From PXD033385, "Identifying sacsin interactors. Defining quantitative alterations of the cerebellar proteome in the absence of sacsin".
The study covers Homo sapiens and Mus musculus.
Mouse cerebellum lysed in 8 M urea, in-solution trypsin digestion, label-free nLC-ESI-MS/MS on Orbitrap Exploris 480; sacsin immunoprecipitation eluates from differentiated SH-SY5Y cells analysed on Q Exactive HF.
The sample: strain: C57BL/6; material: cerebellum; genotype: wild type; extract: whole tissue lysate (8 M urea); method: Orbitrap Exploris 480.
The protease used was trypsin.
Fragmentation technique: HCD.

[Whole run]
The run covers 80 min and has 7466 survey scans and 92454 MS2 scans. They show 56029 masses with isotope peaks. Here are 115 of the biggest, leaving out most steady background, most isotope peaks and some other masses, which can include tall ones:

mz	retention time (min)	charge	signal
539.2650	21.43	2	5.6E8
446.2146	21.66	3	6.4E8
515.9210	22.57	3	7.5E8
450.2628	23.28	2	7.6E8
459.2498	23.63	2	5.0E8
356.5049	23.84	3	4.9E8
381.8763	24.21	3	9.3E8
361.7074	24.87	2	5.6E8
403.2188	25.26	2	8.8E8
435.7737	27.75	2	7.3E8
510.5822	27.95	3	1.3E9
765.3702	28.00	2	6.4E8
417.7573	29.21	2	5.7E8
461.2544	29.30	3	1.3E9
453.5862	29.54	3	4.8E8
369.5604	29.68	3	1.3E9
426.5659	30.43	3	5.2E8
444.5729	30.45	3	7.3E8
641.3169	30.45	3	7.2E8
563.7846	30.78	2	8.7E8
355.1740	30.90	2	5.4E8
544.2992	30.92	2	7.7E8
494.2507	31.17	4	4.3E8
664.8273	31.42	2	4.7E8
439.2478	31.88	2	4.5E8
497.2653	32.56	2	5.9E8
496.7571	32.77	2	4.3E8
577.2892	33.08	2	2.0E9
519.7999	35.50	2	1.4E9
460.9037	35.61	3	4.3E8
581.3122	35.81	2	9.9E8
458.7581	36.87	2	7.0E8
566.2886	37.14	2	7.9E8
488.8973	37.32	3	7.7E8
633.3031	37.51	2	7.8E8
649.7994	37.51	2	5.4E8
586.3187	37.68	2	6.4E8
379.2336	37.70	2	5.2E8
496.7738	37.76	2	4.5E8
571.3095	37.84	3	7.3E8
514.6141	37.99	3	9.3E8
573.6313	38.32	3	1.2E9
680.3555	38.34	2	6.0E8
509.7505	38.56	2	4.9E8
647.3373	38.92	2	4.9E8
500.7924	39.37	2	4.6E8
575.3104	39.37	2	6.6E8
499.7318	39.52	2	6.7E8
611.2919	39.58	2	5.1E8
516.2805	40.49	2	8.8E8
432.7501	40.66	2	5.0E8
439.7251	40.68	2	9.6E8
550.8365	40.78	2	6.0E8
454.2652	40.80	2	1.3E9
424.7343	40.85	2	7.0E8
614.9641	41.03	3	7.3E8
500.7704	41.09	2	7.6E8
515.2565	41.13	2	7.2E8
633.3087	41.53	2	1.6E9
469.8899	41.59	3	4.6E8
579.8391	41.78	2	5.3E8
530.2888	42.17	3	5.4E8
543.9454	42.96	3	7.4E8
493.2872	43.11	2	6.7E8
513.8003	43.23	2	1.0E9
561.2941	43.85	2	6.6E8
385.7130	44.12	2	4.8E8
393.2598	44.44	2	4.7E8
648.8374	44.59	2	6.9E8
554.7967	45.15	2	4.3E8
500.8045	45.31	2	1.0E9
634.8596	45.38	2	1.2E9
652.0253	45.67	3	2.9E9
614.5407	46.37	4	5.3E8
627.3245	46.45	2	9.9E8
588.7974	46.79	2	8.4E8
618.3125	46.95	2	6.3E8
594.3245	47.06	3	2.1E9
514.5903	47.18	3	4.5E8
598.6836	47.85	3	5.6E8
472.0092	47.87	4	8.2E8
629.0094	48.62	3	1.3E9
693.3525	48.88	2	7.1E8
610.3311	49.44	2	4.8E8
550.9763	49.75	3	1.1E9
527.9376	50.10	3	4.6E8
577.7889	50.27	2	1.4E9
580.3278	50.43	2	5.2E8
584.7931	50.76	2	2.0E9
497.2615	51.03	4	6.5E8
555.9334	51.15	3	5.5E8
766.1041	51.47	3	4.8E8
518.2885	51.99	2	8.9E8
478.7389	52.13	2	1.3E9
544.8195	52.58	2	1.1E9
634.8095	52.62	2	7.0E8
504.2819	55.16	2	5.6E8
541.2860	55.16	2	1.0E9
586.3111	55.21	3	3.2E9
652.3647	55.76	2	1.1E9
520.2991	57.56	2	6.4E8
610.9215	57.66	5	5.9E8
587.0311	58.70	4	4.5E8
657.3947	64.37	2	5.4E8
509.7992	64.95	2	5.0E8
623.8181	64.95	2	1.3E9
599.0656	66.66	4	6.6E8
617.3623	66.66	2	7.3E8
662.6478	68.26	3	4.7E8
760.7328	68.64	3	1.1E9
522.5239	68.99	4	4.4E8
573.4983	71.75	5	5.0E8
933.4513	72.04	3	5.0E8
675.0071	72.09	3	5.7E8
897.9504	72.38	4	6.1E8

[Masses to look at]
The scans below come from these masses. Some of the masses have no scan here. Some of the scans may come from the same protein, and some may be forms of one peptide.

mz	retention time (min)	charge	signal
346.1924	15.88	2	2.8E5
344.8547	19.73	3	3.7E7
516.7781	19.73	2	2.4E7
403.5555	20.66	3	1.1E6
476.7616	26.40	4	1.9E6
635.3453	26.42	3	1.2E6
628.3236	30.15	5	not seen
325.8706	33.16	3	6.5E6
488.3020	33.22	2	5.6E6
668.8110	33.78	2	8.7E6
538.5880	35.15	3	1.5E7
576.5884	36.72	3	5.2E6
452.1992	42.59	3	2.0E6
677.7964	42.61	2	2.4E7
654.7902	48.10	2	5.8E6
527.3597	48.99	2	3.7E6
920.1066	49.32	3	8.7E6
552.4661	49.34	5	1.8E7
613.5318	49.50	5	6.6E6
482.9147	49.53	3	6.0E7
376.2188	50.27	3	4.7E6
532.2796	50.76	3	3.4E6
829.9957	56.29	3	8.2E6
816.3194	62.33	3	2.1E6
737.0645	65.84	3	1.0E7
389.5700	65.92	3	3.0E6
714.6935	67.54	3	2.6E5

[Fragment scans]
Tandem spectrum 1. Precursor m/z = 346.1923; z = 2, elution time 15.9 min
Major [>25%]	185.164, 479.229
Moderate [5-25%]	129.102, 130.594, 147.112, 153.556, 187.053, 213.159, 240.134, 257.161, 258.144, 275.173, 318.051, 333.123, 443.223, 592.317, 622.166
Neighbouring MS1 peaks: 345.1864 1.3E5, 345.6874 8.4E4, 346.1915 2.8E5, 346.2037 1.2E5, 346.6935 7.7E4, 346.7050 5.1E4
Explained peaks:
y(1)-H2O	129.102
y(1)	147.112
a(2)	185.164
b(2)	213.159
y(3)-H2O	257.161
y(3)-NH3	258.144
y(3)	275.173
int M[+15.9949]GAG	333.123
y(5)	479.229
y(6)	592.317
Best match: VIM[+15.9949]GAGK
Match probability: 95%
From: Neutral alpha-glucosidase AB (Ganab, Q8BHN3) (or a close relative)

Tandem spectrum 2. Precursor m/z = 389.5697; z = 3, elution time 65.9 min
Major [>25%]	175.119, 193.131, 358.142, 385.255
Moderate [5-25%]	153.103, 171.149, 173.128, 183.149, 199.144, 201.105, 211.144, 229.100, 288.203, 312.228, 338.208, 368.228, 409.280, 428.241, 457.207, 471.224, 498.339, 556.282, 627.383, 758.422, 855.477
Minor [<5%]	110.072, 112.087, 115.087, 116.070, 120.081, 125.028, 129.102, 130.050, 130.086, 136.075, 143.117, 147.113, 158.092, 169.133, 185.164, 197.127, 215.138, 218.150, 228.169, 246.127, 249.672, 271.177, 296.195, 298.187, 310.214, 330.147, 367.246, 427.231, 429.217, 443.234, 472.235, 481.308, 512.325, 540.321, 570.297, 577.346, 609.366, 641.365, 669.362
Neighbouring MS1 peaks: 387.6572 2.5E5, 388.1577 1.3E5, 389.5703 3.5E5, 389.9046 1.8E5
Explained peaks:
R-NH3 immonium	112.087
y(1)-NH3	158.092
a(2)	171.149
y(1)	175.119
int LP-CO	183.149
y(3)²⁺	193.131
b(2)	199.144
int PM-CO	201.105
int LP	211.144
int PM	229.100
y(4)²⁺	249.672
y(2)-NH3	271.177
y(2)	288.203
int VLP	310.214
b(3)	312.228
int PME	358.142
y(3)-H2O	367.246
y(3)-NH3	368.228
y(3)	385.255
b(4)	409.280
y(7)²⁺	428.241
int LPME	471.224
y(4)-NH3	481.308
y(4)	498.339
a(5)	512.325
b(5)	540.321
y(5)-H2O	609.366
y(5)	627.383
a(6)	641.365
b(6)	669.362
y(6)	758.422
y(7)	855.477
Best match: VVLPMELPIR
Match probability: 99%
From: Cytochrome c oxidase subunit 2 (Mtco2, P00405)

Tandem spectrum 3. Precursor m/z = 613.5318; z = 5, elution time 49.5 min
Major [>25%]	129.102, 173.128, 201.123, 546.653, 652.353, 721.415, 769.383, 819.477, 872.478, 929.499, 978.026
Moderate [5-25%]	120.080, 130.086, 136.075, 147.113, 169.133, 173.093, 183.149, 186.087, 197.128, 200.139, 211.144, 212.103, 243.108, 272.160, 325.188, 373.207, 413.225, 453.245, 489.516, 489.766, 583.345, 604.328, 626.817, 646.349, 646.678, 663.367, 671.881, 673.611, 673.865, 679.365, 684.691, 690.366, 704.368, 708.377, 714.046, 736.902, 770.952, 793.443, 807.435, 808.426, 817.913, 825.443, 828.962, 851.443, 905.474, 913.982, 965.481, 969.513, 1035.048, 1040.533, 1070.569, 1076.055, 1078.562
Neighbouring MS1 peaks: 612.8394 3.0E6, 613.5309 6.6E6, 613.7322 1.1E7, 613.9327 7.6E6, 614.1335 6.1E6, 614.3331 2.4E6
Explained peaks:
F immonium	120.080
y(1)-H2O	129.102
y(1)-NH3	130.086
y(1)	147.113
int AT	173.093
a(2)	173.128
int PL-CO	183.149
int AN	186.087
b(2)	201.123
int PL	211.144
int NP	212.103
int NQ	243.108
b(3)	272.160
int PLN	325.188
b(4)	373.207
int PLNQ	453.245
b(6)	583.345
y(18)³⁺	652.353
y(12)²⁺	663.367
y(19)³⁺	690.366
y(20)³⁺	714.046
y(13)²⁺	736.902
y(14)²⁺	793.443
b(8)-H2O	807.435
b(8)-NH3	808.426
b(8)	825.443
y(15)²⁺	828.962
y(16)²⁺	872.478
y(17)²⁺	929.499
y(18)-NH3²⁺	969.513
y(18)²⁺	978.026
y(19)²⁺	1035.048
y(20)²⁺	1070.569
Best match: TVATPLNQVANPNSAIFGGARPREEVVQK
Match probability: 99%
From: Eukaryotic translation initiation factor 4H (Eif4h, Q9WUK2)
Likely co-fragmented peptide: RFLDTAFNLK [z=2] - b(6) 704.368, b(7) 851.443, b(8) 965.481, b(9) 1078.562

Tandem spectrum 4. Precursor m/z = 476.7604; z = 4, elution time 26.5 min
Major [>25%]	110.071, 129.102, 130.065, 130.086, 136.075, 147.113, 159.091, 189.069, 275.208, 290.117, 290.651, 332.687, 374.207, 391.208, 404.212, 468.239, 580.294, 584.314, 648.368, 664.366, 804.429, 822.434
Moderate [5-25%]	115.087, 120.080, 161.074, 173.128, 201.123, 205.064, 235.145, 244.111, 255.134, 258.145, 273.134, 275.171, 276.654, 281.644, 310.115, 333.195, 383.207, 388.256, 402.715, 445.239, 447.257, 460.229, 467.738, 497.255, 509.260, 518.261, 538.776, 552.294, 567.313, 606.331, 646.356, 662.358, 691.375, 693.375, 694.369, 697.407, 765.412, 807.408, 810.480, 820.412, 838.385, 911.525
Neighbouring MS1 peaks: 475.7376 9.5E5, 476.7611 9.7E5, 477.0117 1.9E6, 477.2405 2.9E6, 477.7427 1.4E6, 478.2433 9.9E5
Explained peaks:
H immonium	110.071
y(1)-H2O	129.102
y(1)-NH3	130.086
y(1)	147.113
W immonium	159.091
b(5)²⁺	255.134
y(2)	275.208
b(6)-H2O²⁺	281.644
b(6)²⁺	290.651
int HGD	310.115
b(8)²⁺	404.212
y(4)	447.257
b(9)²⁺	497.255
b(5)	509.260
b(10)-H2O²⁺	538.776
b(6)	580.294
y(5)	584.314
y(10)²⁺	606.331
b(7)	693.375
y(6)	697.407
b(8)	807.408
y(7)	810.480
y(8)	911.525
Best match: HRGASAINWTLIHGDKK
Match probability: 99%
From: Cytosolic 10-formyltetrahydrofolate dehydrogenase (Aldh1l1, Q8R0Y6)

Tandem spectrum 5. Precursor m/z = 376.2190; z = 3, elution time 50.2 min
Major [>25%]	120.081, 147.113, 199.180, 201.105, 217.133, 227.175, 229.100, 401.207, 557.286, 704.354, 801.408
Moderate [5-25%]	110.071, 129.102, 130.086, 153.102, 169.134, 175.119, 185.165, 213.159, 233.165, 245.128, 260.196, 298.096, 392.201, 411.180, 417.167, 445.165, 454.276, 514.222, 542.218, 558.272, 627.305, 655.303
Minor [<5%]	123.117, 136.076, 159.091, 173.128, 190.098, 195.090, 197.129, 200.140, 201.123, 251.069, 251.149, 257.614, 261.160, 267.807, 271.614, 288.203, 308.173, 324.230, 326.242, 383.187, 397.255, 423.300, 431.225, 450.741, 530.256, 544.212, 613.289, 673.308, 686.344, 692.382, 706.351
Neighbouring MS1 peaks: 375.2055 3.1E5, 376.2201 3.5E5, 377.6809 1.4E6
Explained peaks:
H immonium	110.071
F immonium	120.081
y(1)-H2O	129.102
y(1)-NH3	130.086
y(1)	147.113
int VP-CO	169.134
int IV-CO	185.165
int VP	197.129
a(2)	199.180
int IV	213.159
int PF-CO	217.133
b(2)	227.175
int PF	245.128
int HI	251.149
y(2)	260.196
y(7)³⁺	267.807
int CGH	298.096
int GHI	308.173
b(3)	326.242
y(3)	397.255
y(7)²⁺	401.207
int CGHI	411.180
b(4)	423.300
int FCGH	445.165
y(8)²⁺	450.741
y(4)	454.276
int PFCGH	542.218
y(5)	557.286
int PFCGHI	655.303
y(6)	704.354
y(7)	801.408
Best match: LIVPFCGHIK
Match probability: 99%
From: Galectin-related protein (Lgalsl, Q8VED9)

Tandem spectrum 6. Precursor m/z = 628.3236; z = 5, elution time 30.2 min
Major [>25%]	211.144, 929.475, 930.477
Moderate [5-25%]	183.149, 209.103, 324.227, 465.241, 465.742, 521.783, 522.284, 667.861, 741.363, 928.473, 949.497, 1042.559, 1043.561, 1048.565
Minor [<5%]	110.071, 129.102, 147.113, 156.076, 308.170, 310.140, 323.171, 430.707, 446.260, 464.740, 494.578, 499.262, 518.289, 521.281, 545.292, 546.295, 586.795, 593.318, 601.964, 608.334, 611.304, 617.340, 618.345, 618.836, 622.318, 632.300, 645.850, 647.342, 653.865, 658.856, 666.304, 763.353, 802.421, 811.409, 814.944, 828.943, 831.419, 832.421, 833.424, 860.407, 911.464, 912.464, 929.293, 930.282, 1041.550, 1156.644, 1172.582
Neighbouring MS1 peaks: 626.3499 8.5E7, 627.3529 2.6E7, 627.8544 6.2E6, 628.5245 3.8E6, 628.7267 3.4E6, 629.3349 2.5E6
Explained peaks:
H immonium	110.071
y(1)	156.076
y(8)²⁺	430.707
y(14)³⁺	494.578
b(10)²⁺	518.289
y(11)²⁺	586.795
y(17)³⁺	601.964
b(12)-H2O²⁺	608.334
b(12)²⁺	617.340
b(13)-H2O²⁺	658.856
y(6)	666.304
b(13)²⁺	667.861
y(14)²⁺	741.363
y(7)	763.353
b(16)²⁺	828.943
y(8)	860.407
y(11)	1172.582
Best match: GRRPTTPAPTPTTPPQPPDPSKPPPGPMQH
Match probability: 90%
From: E3 ubiquitin-protein ligase PPP1R11 (Ppp1r11, A5A4Y9)
Likely co-fragmented peptide: AHVFQIDPTTK [z=2] - y(1) 147.113, b(2) 209.103, b(3) 308.170, y(4) 446.260, b(7) 811.409, y(8) 949.497, y(9) 1048.565

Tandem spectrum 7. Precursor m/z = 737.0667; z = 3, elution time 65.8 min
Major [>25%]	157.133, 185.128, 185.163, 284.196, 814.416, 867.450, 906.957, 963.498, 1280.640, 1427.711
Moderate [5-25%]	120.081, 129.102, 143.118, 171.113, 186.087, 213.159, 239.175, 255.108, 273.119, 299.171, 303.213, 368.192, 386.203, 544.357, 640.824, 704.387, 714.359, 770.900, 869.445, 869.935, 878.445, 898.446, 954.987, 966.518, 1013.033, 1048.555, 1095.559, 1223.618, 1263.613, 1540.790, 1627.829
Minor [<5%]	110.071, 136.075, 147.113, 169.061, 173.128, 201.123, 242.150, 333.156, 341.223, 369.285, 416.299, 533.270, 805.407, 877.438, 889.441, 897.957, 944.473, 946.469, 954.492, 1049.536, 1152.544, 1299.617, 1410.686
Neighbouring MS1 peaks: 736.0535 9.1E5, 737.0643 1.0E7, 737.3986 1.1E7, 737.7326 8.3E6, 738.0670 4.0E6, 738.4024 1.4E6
Explained peaks:
F immonium	120.081
y(1)-H2O	129.102
Y immonium	136.075
int AV-CO	143.118
y(1)	147.113
a(2)	157.133
int AV	171.113
int SL-CO	173.128
b(2)	185.128
int VI-CO	185.163
int GQ	186.087
int SL	201.123
int VI	213.159
int QL	242.150
int GQS-H2O	255.108
int GQS	273.119
b(3)	284.196
int IGQ	299.171
y(2)	303.213
int FGQ	333.156
int IGQS	386.203
y(3)	416.299
y(4)	544.357
y(10)²⁺	640.824
y(5)	704.387
y(11)²⁺	714.359
y(12)²⁺	770.900
y(13)-H2O²⁺	805.407
y(13)²⁺	814.416
y(6)	867.450
y(14)-H2O²⁺	869.445
y(14)-NH3²⁺	869.935
y(14)²⁺	878.445
y(15)-H2O²⁺	897.957
y(15)-NH3²⁺	898.446
y(15)²⁺	906.957
y(16)-H2O²⁺	954.492
y(16)-NH3²⁺	954.987
y(16)²⁺	963.498
y(7)	966.518
y(17)²⁺	1013.033
y(18)²⁺	1048.555
y(8)	1095.559
y(9)	1223.618
y(10)-NH3	1263.613
y(10)	1280.640
y(11)-NH3	1410.686
y(11)	1427.711
y(12)	1540.790
y(13)	1627.829
Best match: IAVIGQSLFGQEVYC[+57.0215]QLRK
Match probability: 99%
From: Cytosolic 10-formyltetrahydrofolate dehydrogenase (Aldh1l1, Q8R0Y6)

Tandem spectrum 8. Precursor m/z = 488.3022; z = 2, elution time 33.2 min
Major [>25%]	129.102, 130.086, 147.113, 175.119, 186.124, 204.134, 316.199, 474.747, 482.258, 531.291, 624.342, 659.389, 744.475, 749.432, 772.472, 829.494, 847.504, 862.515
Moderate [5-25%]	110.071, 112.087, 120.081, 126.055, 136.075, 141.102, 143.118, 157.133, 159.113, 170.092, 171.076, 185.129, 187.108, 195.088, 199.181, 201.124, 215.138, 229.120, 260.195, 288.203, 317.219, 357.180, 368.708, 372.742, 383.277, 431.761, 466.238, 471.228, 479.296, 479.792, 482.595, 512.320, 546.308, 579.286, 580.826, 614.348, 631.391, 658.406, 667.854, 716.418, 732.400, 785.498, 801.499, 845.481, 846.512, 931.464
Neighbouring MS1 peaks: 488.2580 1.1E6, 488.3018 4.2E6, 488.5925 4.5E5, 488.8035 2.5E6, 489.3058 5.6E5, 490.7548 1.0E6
Explained peaks:
R-NH3 immonium	112.087
F immonium	120.081
y(1)-H2O	129.102
y(1)-NH3	130.086
y(1)	147.113
y(2)-H2O	186.124
y(2)-NH3	187.108
a(2)	199.181
y(2)	204.134
y(3)	317.219
b(3)	383.277
y(7)²⁺	431.761
parent-H2O²⁺	479.296
parent-NH3²⁺	479.792
b(4)	512.320
int LREF	546.308
a(5)	631.391
b(5)	659.389
y(6)-NH3	732.400
a(6)	744.475
y(6)	749.432
b(6)	772.472
a(7)	801.499
b(7)	829.494
y(7)-NH3	845.481
y(7)	862.515
Best match: ILREFLGK
Match probability: 99%
From: Lysophosphatidylserine lipase ABHD12 (Abhd12, Q99LR1)

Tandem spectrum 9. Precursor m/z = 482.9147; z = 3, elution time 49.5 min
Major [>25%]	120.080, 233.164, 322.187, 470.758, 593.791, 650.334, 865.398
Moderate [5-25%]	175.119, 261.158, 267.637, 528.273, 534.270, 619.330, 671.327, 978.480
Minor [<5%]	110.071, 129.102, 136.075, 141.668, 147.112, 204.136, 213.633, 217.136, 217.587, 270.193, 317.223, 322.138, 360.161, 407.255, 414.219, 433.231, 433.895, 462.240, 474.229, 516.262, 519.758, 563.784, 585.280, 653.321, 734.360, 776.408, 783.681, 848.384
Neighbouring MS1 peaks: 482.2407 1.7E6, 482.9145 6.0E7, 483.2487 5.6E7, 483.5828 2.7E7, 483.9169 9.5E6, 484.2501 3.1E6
Explained peaks:
H immonium	110.071
F immonium	120.080
y(1)	175.119
a(2)	233.164
b(2)	261.158
y(4)²⁺	267.637
int LR	270.193
y(2)	322.187
int LMD	360.161
y(6)²⁺	414.219
y(10)³⁺	433.895
y(7)-NH3²⁺	462.240
y(7)²⁺	470.758
y(4)-H2O	516.262
y(8)-NH3²⁺	519.758
y(8)²⁺	528.273
y(4)	534.270
y(9)-NH3²⁺	585.280
y(9)²⁺	593.791
y(10)²⁺	650.334
y(5)-H2O	653.321
y(5)	671.327
b(6)	776.408
Best match: FLMDLRHPDFR
Match probability: 99%
From: Isoform 2 of Syntaxin-binding protein 1 (Stxbp1, O08599-2)

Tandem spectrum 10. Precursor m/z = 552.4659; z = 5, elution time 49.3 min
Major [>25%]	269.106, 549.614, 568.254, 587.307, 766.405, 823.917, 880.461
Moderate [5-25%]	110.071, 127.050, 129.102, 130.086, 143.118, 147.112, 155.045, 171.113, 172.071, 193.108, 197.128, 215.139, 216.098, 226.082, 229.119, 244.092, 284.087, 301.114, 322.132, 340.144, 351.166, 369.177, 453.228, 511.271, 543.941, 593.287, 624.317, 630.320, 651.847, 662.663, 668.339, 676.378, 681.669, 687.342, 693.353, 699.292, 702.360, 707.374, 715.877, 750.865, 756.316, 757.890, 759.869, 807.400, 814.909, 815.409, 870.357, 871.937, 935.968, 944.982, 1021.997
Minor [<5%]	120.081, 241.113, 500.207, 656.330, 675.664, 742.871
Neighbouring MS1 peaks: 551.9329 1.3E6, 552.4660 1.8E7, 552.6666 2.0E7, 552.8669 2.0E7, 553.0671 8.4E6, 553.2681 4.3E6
Explained peaks:
H immonium	110.071
y(1)-H2O	129.102
y(1)-NH3	130.086
y(1)	147.112
int GN	172.071
int NE-CO	216.098
int NE-H2O	226.082
int LD	229.119
a(2)	241.113
int NE	244.092
b(2)	269.106
int GNE	301.114
b(3)-H2O	322.132
b(3)	340.144
b(4)	453.228
b(9)²⁺	500.207
y(12)³⁺	511.271
y(13)³⁺	549.614
b(5)	568.254
y(14)³⁺	587.307
y(15)³⁺	630.320
y(10)²⁺	651.847
y(16)³⁺	668.339
y(5)	676.378
y(17)³⁺	687.342
b(6)	699.292
y(11)-NH3²⁺	707.374
y(11)²⁺	715.877
b(7)	756.316
y(12)-NH3²⁺	757.890
y(12)²⁺	766.405
y(13)-H2O²⁺	814.909
y(13)-NH3²⁺	815.409
y(13)²⁺	823.917
b(8)	870.357
y(14)-NH3²⁺	871.937
y(14)²⁺	880.461
y(15)-H2O²⁺	935.968
y(15)²⁺	944.982
y(17)-NH3²⁺	1021.997
Best match: HMALDMGNEIDTQNRQIDRIMEK
Match probability: 99%
From: Synaptosomal-associated protein 25 (Snap25, P60879)

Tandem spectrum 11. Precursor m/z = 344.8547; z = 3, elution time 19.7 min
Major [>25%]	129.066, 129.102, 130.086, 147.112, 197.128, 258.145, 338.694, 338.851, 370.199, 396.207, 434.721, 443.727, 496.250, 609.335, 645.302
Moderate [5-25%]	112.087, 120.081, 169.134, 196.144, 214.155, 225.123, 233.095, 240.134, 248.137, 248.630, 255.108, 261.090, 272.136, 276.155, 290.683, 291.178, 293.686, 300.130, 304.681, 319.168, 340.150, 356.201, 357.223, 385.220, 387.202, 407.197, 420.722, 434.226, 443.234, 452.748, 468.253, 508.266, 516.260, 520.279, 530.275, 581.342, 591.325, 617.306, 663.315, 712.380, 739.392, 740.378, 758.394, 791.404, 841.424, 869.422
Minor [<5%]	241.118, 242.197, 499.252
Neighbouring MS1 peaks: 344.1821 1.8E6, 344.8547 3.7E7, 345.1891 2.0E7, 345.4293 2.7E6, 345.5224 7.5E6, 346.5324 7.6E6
Explained peaks:
R-NH3 immonium	112.087
y(1)-H2O	129.102
y(1)-NH3	130.086
y(1)	147.112
a(2)	214.155
b(2)-NH3	225.123
int ME-CO	233.095
b(4)-H2O²⁺	248.137
b(4)-NH3²⁺	248.630
y(2)-H2O	258.145
int ME	261.090
int DR	272.136
y(2)	276.155
b(5)-H2O²⁺	304.681
y(5)²⁺	338.694
parent-H2O³⁺	338.851
b(3)-NH3	340.150
b(6)-H2O²⁺	370.199
int IDR	385.220
y(6)-H2O²⁺	387.202
y(6)²⁺	396.207
y(3)	407.197
b(7)-H2O²⁺	434.721
b(7)²⁺	443.727
y(7)²⁺	452.748
b(4)-NH3	496.250
int DRIM	516.260
y(4)	520.279
int RIME	530.275
b(5)-NH3	609.335
b(6)-H2O	739.392
b(6)-NH3	740.378
y(6)	791.404
b(7)-NH3	869.422
Best match: QIDRIMEK
Match probability: 99%
From: Synaptosomal-associated protein 25 (Snap25, P60879)

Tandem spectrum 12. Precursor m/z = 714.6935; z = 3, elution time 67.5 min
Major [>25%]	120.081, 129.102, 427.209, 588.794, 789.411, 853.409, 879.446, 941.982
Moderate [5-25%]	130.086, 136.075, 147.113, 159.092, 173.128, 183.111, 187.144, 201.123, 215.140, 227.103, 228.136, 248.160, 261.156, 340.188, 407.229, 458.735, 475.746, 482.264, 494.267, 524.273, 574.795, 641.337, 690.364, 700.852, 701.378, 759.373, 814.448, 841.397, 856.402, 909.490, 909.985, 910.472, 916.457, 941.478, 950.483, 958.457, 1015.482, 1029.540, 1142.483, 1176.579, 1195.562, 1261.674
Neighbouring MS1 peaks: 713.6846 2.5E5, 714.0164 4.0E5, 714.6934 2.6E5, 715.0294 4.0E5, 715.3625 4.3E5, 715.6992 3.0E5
Explained peaks:
F immonium	120.081
y(1)-H2O	129.102
y(1)-NH3	130.086
y(1)	147.113
int PE	227.103
int PEL	340.188
y(3)	407.229
y(7)²⁺	427.209
b(8)²⁺	475.746
y(4)	494.267
b(9)²⁺	524.273
b(10)²⁺	588.794
y(5)	641.337
int PHRLDA	690.364
y(7)-CH4SO	789.411
y(7)	853.409
b(7)	879.446
y(16)²⁺	941.478
y(16)²⁺ M+1	941.982
b(8)	950.483
b(9)-H2O	1029.540
b(10)	1176.579
Best match: [+42.0106]-AFPHRLDAPELPDFSM[+15.9949]LK
Match probability: 99%
From: Vacuolar protein sorting-associated protein 33B (Vps33b, P59016)

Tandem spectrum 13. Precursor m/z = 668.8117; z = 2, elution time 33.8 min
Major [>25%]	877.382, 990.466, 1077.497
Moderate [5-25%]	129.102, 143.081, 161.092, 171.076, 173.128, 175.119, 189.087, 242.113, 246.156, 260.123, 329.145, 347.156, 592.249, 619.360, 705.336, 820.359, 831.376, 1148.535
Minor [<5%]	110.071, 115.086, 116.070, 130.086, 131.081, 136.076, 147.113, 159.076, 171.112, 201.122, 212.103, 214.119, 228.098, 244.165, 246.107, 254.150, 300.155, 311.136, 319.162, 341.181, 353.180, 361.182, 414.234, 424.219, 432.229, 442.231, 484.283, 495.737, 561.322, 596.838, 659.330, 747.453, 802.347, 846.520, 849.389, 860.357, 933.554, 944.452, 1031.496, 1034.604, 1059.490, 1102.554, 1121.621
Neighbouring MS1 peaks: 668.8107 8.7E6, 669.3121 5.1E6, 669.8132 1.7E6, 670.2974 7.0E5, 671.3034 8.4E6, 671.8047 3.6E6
Explained peaks:
y(1)	175.119
b(9)²⁺	495.737
a(8)	849.389
b(8)-NH3	860.357
b(8)	877.382
b(9)	990.466
Best match: QMSDSAKELGDR
Match probability: 60%
From: Breast cancer type 1 susceptibility protein homolog (Brca1, P48754), if the peptide is right

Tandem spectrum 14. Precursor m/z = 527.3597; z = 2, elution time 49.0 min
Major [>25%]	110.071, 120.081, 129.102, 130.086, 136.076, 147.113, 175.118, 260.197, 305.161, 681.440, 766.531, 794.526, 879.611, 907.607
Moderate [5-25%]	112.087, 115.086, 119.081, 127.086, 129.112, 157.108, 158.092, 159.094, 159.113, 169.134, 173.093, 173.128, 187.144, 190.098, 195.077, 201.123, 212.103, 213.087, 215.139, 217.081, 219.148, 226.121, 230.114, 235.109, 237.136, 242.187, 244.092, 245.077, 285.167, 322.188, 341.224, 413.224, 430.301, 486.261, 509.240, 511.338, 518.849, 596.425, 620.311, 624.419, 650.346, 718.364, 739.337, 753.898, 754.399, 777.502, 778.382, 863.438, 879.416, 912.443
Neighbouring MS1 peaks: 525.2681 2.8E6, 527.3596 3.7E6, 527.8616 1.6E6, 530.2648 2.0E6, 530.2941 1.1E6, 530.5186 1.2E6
Explained peaks:
R-NH3 immonium	112.087
y(1)-H2O	129.102
a(1)	129.112
y(1)-NH3	130.086
y(1)	147.113
y(2)-H2O	242.187
y(2)	260.197
b(2)	285.167
b(6)²⁺	341.224
y(4)	430.301
b(4)	511.338
parent-NH3²⁺	518.849
a(5)	596.425
b(5)	624.419
b(6)	681.440
a(7)	766.531
b(7)-NH3	777.502
b(7)	794.526
a(8)	879.611
b(8)	907.607
Best match: RQLLIGLLK
Match probability: 99%
From: Syndetin (Vps50, Q8CI71)

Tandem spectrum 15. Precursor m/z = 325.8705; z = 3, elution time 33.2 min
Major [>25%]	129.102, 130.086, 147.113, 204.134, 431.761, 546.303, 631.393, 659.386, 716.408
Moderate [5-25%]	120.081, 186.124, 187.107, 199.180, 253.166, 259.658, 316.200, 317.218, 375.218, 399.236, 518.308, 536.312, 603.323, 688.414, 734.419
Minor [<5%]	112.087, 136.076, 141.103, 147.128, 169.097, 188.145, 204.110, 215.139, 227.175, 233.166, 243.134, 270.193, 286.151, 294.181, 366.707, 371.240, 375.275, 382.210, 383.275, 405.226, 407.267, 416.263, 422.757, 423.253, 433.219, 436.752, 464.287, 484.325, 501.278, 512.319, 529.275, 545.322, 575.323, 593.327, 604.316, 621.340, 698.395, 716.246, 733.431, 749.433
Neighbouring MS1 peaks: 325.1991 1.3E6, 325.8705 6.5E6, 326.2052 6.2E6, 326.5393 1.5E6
Same neutral mass as scan 8, in a different charge state and at about the same time. The peaks in common include scan 8's b(3), b(4), b(5), y(1), y(2), y(3), y(6) and y(7)²⁺.
Explained peaks:
R-NH3 immonium	112.087
F immonium	120.081
y(1)-H2O	129.102
y(1)-NH3	130.086
y(1)	147.113
y(2)-H2O	186.124
y(2)-NH3	187.107
a(2)	199.180
y(2)	204.134
b(2)	227.175
int LR	270.193
int RE	286.151
y(3)	317.218
y(6)-NH3²⁺	366.707
y(6)²⁺	375.218
b(3)	383.275
int LRE	399.236
y(7)-H2O²⁺	422.757
y(7)²⁺	431.761
int REF	433.219
y(4)	464.287
a(4)	484.325
b(4)	512.319
int LREF	546.303
y(5)-H2O	575.323
y(5)	593.327
a(5)	631.393
b(5)	659.386
y(6)	749.433
Best match: ILREFLGK
Match probability: 99%
From: Lysophosphatidylserine lipase ABHD12 (Abhd12, Q99LR1)

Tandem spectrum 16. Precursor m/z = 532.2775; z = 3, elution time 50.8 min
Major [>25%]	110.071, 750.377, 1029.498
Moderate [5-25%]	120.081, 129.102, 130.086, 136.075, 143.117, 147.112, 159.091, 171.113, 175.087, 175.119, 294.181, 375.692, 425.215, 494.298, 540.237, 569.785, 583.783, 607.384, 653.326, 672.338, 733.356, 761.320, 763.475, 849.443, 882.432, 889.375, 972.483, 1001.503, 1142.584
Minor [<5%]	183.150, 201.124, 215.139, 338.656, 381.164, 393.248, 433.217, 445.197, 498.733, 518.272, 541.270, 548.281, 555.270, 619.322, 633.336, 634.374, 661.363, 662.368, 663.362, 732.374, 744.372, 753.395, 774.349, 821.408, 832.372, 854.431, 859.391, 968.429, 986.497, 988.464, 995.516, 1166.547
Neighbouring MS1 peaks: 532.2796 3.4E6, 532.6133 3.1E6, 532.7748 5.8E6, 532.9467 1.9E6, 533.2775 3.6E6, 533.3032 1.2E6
Explained peaks:
F immonium	120.081
y(1)-H2O	129.102
y(1)-NH3	130.086
Y immonium	136.075
y(1)	147.112
y(2)	294.181
b(7)²⁺	381.164
y(3)	393.248
b(9)²⁺	445.197
y(4)	494.298
y(5)	607.384
y(12)²⁺	634.374
b(7)	761.320
y(7)	763.475
b(8)	832.372
b(9)	889.375
b(10)	988.464
Best match: DPDRGYGAGVITVFK
Match probability: 99%
From: ADP-ribosylhydrolase ARH3 (Adprs, Q8CG72)

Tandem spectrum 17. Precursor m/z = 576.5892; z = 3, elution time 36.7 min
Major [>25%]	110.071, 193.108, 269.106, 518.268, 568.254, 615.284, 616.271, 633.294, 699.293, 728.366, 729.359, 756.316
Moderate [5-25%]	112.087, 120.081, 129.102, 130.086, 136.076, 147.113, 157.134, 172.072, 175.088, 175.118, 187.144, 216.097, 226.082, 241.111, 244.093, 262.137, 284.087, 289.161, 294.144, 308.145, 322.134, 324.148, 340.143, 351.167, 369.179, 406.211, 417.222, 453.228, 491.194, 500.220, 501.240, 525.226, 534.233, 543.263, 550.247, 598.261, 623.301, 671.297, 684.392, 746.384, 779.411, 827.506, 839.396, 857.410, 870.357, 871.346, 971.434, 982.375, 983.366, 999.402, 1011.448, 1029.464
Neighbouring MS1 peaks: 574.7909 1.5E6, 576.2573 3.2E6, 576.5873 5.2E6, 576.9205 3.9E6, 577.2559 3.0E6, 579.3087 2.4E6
Against scan 10, this peptide measures about 1030.55 Da lighter. The peaks in common include scan 10's b(2), b(3), b(4), b(5), b(6) and b(7).
Explained peaks:
H immonium	110.071
R-NH3 immonium	112.087
y(1)	175.118
a(2)	241.111
b(2)	269.106
int GN[-17.0265]E	284.087
y(2)	289.161
y(5)-H2O²⁺	308.145
b(3)-H2O	322.134
b(3)	340.143
y(3)	417.222
b(4)	453.228
y(4)-NH3	501.240
y(4)	518.268
b(5)-H2O	550.247
b(5)	568.254
y(5)-H2O	615.284
y(5)-NH3	616.271
y(5)	633.294
a(6)	671.297
b(6)	699.293
y(6)-H2O	728.366
y(6)-NH3	729.359
y(6)	746.384
b(7)	756.316
y(7)-H2O	857.410
b(9)	982.375
y(9)-H2O	1011.448
y(9)	1029.464
Best match: HMALDMGN[-17.0265]EIDTQNR
Match probability: 50%
From: Synaptosomal-associated protein 25 (Snap25, P60879), if the peptide is right

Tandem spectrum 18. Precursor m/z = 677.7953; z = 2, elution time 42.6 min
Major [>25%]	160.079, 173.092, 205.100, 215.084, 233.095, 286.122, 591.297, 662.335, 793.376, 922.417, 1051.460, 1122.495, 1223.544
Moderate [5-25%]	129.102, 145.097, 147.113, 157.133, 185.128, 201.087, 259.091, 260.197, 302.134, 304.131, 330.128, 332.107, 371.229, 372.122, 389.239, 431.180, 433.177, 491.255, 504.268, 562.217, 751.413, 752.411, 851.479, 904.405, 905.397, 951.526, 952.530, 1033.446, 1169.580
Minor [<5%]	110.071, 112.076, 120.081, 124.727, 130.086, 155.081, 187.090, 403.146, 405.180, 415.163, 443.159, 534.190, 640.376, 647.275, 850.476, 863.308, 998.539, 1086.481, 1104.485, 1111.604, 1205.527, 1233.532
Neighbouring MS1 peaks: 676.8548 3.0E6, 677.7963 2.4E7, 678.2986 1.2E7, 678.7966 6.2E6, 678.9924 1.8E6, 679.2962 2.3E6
Explained peaks:
y(1)-H2O	129.102
y(1)-NH3	130.086
int TA-CO	145.097
y(1)	147.113
int TA-H2O	155.081
int TA	173.092
int AE	201.087
a(2)	205.100
b(2)-H2O	215.084
b(2)	233.095
int EE	259.091
y(2)	260.197
b(3)-H2O	286.122
int TAE	302.134
b(3)	304.131
int AEE	330.128
int SDE	332.107
y(3)-H2O	371.229
y(3)	389.239
int ASDE	403.146
a(4)	405.180
b(4)-H2O	415.163
int TAEE	431.180
b(4)	433.177
y(4)	504.268
b(5)	562.217
y(5)	591.297
y(6)	662.335
y(7)	793.376
y(8)-H2O	904.405
y(8)-NH3	905.397
y(8)	922.417
y(9)-H2O	1033.446
y(9)	1051.460
y(10)-H2O	1104.485
y(10)	1122.495
y(11)-H2O	1205.527
y(11)	1223.544
Best match: MTAEEMASDELK
Match probability: 99%
From: Transcription elongation factor A protein 1 (Tcea1, P10711)
Likely co-fragmented peptide: LAGC[+57.0215]TVFITGASR [z=2] - b(2) 185.128, y(5) 491.255, y(7) 751.413, y(8) 850.476, y(9) 951.526

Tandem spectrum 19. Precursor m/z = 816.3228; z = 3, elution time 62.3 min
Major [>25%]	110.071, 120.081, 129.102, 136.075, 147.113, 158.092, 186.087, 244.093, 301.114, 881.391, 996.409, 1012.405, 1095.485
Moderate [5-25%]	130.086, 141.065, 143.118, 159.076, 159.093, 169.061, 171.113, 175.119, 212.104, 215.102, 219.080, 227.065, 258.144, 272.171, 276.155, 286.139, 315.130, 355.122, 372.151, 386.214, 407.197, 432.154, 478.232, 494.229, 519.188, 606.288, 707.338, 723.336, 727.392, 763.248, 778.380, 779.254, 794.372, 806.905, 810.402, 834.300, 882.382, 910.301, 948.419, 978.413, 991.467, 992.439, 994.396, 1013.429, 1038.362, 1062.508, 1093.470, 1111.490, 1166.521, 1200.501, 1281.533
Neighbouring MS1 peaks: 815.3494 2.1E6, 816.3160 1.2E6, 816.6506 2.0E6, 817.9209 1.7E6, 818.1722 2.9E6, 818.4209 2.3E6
Explained peaks:
y(1)-H2O	129.102
y(1)-NH3	130.086
int AV-CO	143.118
y(1)	147.113
a(2)	158.092
b(2)-NH3	169.061
int AV	171.113
b(2)	186.087
int VD	215.102
int MS	219.080
int QD	244.093
y(2)-H2O	258.144
y(2)	276.155
int DAV	286.139
b(3)	301.114
int QDA	315.130
int QQD	372.151
y(3)	407.197
b(4)	432.154
y(4)	478.232
b(5)	519.188
y(5)	606.288
y(6)	707.338
b(7)	763.248
y(7)	778.380
y(8)	881.391
b(8)	910.301
y(9)-H2O	978.413
y(9)	996.409
b(9)	1038.362
y(10)	1095.485
y(11)	1166.521
y(12)	1281.533
Best match: NADMSEDM[+15.9949]QQDAVDCATQAMEK
Match probability: 98%
From: Dynein light chain 2, cytoplasmic (Dynll2, Q9D0M5)

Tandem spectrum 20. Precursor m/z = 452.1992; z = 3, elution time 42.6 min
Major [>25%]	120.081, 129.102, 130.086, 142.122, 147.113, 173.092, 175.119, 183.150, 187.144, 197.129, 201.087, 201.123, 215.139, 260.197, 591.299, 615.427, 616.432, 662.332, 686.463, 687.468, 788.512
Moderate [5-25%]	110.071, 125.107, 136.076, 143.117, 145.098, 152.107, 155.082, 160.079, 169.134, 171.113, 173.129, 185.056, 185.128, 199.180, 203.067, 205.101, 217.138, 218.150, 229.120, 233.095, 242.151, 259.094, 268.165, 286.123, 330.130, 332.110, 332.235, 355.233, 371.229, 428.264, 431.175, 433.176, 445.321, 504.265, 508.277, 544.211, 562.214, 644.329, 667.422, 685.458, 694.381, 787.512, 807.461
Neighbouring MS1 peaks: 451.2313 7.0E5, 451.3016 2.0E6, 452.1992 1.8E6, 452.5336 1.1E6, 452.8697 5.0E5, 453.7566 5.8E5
Same neutral mass as scan 18, in a different charge state and at about the same time. Recurring here: that scan's b(2), b(4), b(5), y(1), y(2), y(4), y(5) and y(6).
Explained peaks:
y(1)-H2O	129.102
y(1)-NH3	130.086
y(1)	147.113
a(2)	205.101
b(2)	233.095
y(2)	260.197
b(3)-H2O	286.123
int AEE	330.130
int SDE	332.110
y(3)-H2O	371.229
int TAEE	431.175
b(4)	433.176
y(4)	504.265
b(5)-H2O	544.211
b(5)	562.214
y(5)	591.299
y(6)-H2O	644.329
y(6)	662.332
Best match: MTAEEMASDELK
Match probability: 99%
From: Transcription elongation factor A protein 1 (Tcea1, P10711)

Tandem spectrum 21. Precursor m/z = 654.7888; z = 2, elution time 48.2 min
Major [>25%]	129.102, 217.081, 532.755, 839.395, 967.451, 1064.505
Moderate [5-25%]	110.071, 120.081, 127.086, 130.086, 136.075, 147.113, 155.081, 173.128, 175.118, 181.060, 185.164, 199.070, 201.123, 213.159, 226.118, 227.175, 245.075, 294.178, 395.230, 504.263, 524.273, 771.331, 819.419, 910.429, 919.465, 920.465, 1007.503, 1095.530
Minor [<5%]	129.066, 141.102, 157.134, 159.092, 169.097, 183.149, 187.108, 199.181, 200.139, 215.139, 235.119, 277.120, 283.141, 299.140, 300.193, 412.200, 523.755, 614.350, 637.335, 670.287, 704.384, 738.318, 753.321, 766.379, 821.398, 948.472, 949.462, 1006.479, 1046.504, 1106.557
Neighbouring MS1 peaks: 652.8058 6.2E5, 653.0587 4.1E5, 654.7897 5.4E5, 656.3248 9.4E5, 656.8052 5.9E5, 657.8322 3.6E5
Explained peaks:
F immonium	120.081
int PG-CO	127.086
int GA	129.066
y(1)-H2O	129.102
y(1)-NH3	130.086
y(1)	147.113
int PG	155.081
W immonium	159.092
a(2)	217.081
int PGA	226.118
b(2)	245.075
y(2)	294.178
y(3)	395.230
int PGAW	412.200
y(9)-H2O²⁺	523.755
y(4)	524.273
y(9)²⁺	532.755
int PGAWEE	670.287
y(6)	839.395
y(7)	910.429
y(8)	967.451
y(9)-H2O	1046.504
y(9)	1064.505
Best match: DEPGAWEETFK
Match probability: 99%
From: Neutral alpha-glucosidase AB (Ganab, Q8BHN3)

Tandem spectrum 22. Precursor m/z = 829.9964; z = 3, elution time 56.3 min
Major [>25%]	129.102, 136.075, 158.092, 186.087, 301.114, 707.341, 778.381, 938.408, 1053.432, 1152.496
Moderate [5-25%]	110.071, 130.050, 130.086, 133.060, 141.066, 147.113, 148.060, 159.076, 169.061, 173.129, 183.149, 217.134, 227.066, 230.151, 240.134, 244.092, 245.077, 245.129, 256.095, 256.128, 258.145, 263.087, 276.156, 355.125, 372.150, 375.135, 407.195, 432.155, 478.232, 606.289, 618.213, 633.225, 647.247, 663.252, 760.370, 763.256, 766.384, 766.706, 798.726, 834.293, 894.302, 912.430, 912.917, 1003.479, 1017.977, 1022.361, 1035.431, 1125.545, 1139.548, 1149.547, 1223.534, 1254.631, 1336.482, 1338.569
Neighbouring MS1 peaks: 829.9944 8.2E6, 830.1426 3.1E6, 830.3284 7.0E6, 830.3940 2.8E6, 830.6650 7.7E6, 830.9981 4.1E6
Relative to scan 19, the neutral mass is about 41.02 Da heavier. Recurring here: scan 19's b(7), y(1), y(2), y(3), y(4), y(5), y(6) and y(7).
Explained peaks:
y(1)-H2O	129.102
y(1)-NH3	130.086
y(1)	147.113
a(2)	158.092
b(2)-NH3	169.061
b(2)	186.087
int ED-H2O	227.066
int QD	244.092
int ED	245.077
y(2)-H2O	258.145
y(2)	276.156
b(3)	301.114
int QQD	372.150
int DMQ	375.135
y(3)	407.195
b(4)	432.155
y(4)	478.232
y(5)	606.289
y(6)	707.341
y(7)-H2O	760.370
b(7)	763.256
y(7)	778.381
b(8)	894.302
y(8)	938.408
b(9)	1022.361
y(9)-H2O	1035.431
y(9)	1053.432
y(10)	1152.496
y(11)	1223.534
b(12)	1336.482
y(12)	1338.569
Best match: NADMSEDMQQDAVDC[+57.0215]ATQAMEK
Match probability: 99%
From: Dynein light chain 2, cytoplasmic (Dynll2, Q9D0M5)

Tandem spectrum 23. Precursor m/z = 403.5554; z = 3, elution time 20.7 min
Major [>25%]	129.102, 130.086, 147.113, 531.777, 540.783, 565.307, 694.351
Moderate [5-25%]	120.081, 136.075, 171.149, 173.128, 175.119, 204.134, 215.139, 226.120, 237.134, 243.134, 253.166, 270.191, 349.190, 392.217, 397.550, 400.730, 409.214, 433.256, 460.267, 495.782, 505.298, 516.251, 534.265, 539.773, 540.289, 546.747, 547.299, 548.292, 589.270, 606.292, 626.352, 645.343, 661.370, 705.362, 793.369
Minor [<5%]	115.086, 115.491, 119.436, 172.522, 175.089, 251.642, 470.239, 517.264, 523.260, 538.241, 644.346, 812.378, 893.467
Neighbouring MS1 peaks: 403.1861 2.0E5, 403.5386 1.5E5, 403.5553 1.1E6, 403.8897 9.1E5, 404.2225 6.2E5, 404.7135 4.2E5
Explained peaks:
F immonium	120.081
y(1)-H2O	129.102
y(1)-NH3	130.086
Y immonium	136.075
y(1)	147.113
b(2)-NH3	253.166
b(2)	270.191
b(6)-NH3²⁺	392.217
parent-H2O³⁺	397.550
b(6)²⁺	400.730
y(3)	409.214
b(3)	433.256
y(7)²⁺	470.239
b(8)-NH3²⁺	523.260
b(8)²⁺	531.777
y(8)-NH3²⁺	539.773
b(4)	547.299
y(8)²⁺	548.292
y(4)	565.307
b(5)	644.346
y(5)-NH3	645.343
Best match: LRYNPRFDK
Match probability: 99%
From: Structural maintenance of chromosomes protein 3 (Smc3, Q9CW03)

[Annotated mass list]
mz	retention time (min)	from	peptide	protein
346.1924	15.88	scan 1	VIM[+15.9949]GAGK	Ganab (or a close relative)
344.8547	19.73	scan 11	QIDRIMEK	Snap25
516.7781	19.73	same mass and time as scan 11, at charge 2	QIDRIMEK	Snap25
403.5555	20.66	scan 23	LRYNPRFDK	Smc3
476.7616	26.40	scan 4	HRGASAINWTLIHGDKK	Aldh1l1
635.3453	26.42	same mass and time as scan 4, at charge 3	HRGASAINWTLIHGDKK	Aldh1l1
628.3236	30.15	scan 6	GRRPTTPAPTPTTPPQPPDPSKPPPGPMQH	Ppp1r11
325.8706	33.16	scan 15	ILREFLGK	Abhd12
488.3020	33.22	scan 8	ILREFLGK	Abhd12
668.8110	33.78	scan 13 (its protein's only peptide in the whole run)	QMSDSAKELGDR (uncertain)	Brca1, if the peptide is right (rests on one peptide)
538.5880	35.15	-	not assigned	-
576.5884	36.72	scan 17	HMALDMGN[-17.0265]EIDTQNR (uncertain)	Snap25, if the peptide is right
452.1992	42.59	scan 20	MTAEEMASDELK	Tcea1
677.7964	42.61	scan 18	MTAEEMASDELK	Tcea1
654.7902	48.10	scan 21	DEPGAWEETFK	Ganab
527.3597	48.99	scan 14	RQLLIGLLK	Vps50
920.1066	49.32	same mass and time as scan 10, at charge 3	HMALDMGNEIDTQNRQIDRIMEK	Snap25
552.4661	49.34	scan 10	HMALDMGNEIDTQNRQIDRIMEK	Snap25
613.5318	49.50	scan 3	TVATPLNQVANPNSAIFGGARPREEVVQK	Eif4h
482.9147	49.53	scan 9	FLMDLRHPDFR	Stxbp1
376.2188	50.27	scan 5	LIVPFCGHIK	Lgalsl
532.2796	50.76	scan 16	DPDRGYGAGVITVFK	Adprs
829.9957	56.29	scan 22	NADMSEDMQQDAVDC[+57.0215]ATQAMEK	Dynll2
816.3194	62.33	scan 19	NADMSEDM[+15.9949]QQDAVDCATQAMEK	Dynll2
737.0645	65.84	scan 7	IAVIGQSLFGQEVYC[+57.0215]QLRK	Aldh1l1
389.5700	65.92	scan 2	VVLPMELPIR	Mtco2
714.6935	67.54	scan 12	[+42.0106]-AFPHRLDAPELPDFSM[+15.9949]LK	Vps33b

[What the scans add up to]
- Scans 1 and 21: 2 peptides of Neutral alpha-glucosidase AB (Ganab, Q8BHN3). These scans cover residues 221-231 and 893-899 of its 944 residues. 1 of the peptides could also come from a close relative.
- Scans 4 and 7: 2 peptides of Cytosolic 10-formyltetrahydrofolate dehydrogenase (Aldh1l1, Q8R0Y6). These scans cover residues 3-21 and 113-129 of its 902 residues.
- Scans 10 and 11: 2 peptides of Synaptosomal-associated protein 25 (Snap25, P60879). These scans cover residues 162-184 of its 206 residues. Scan 17 may belong here too.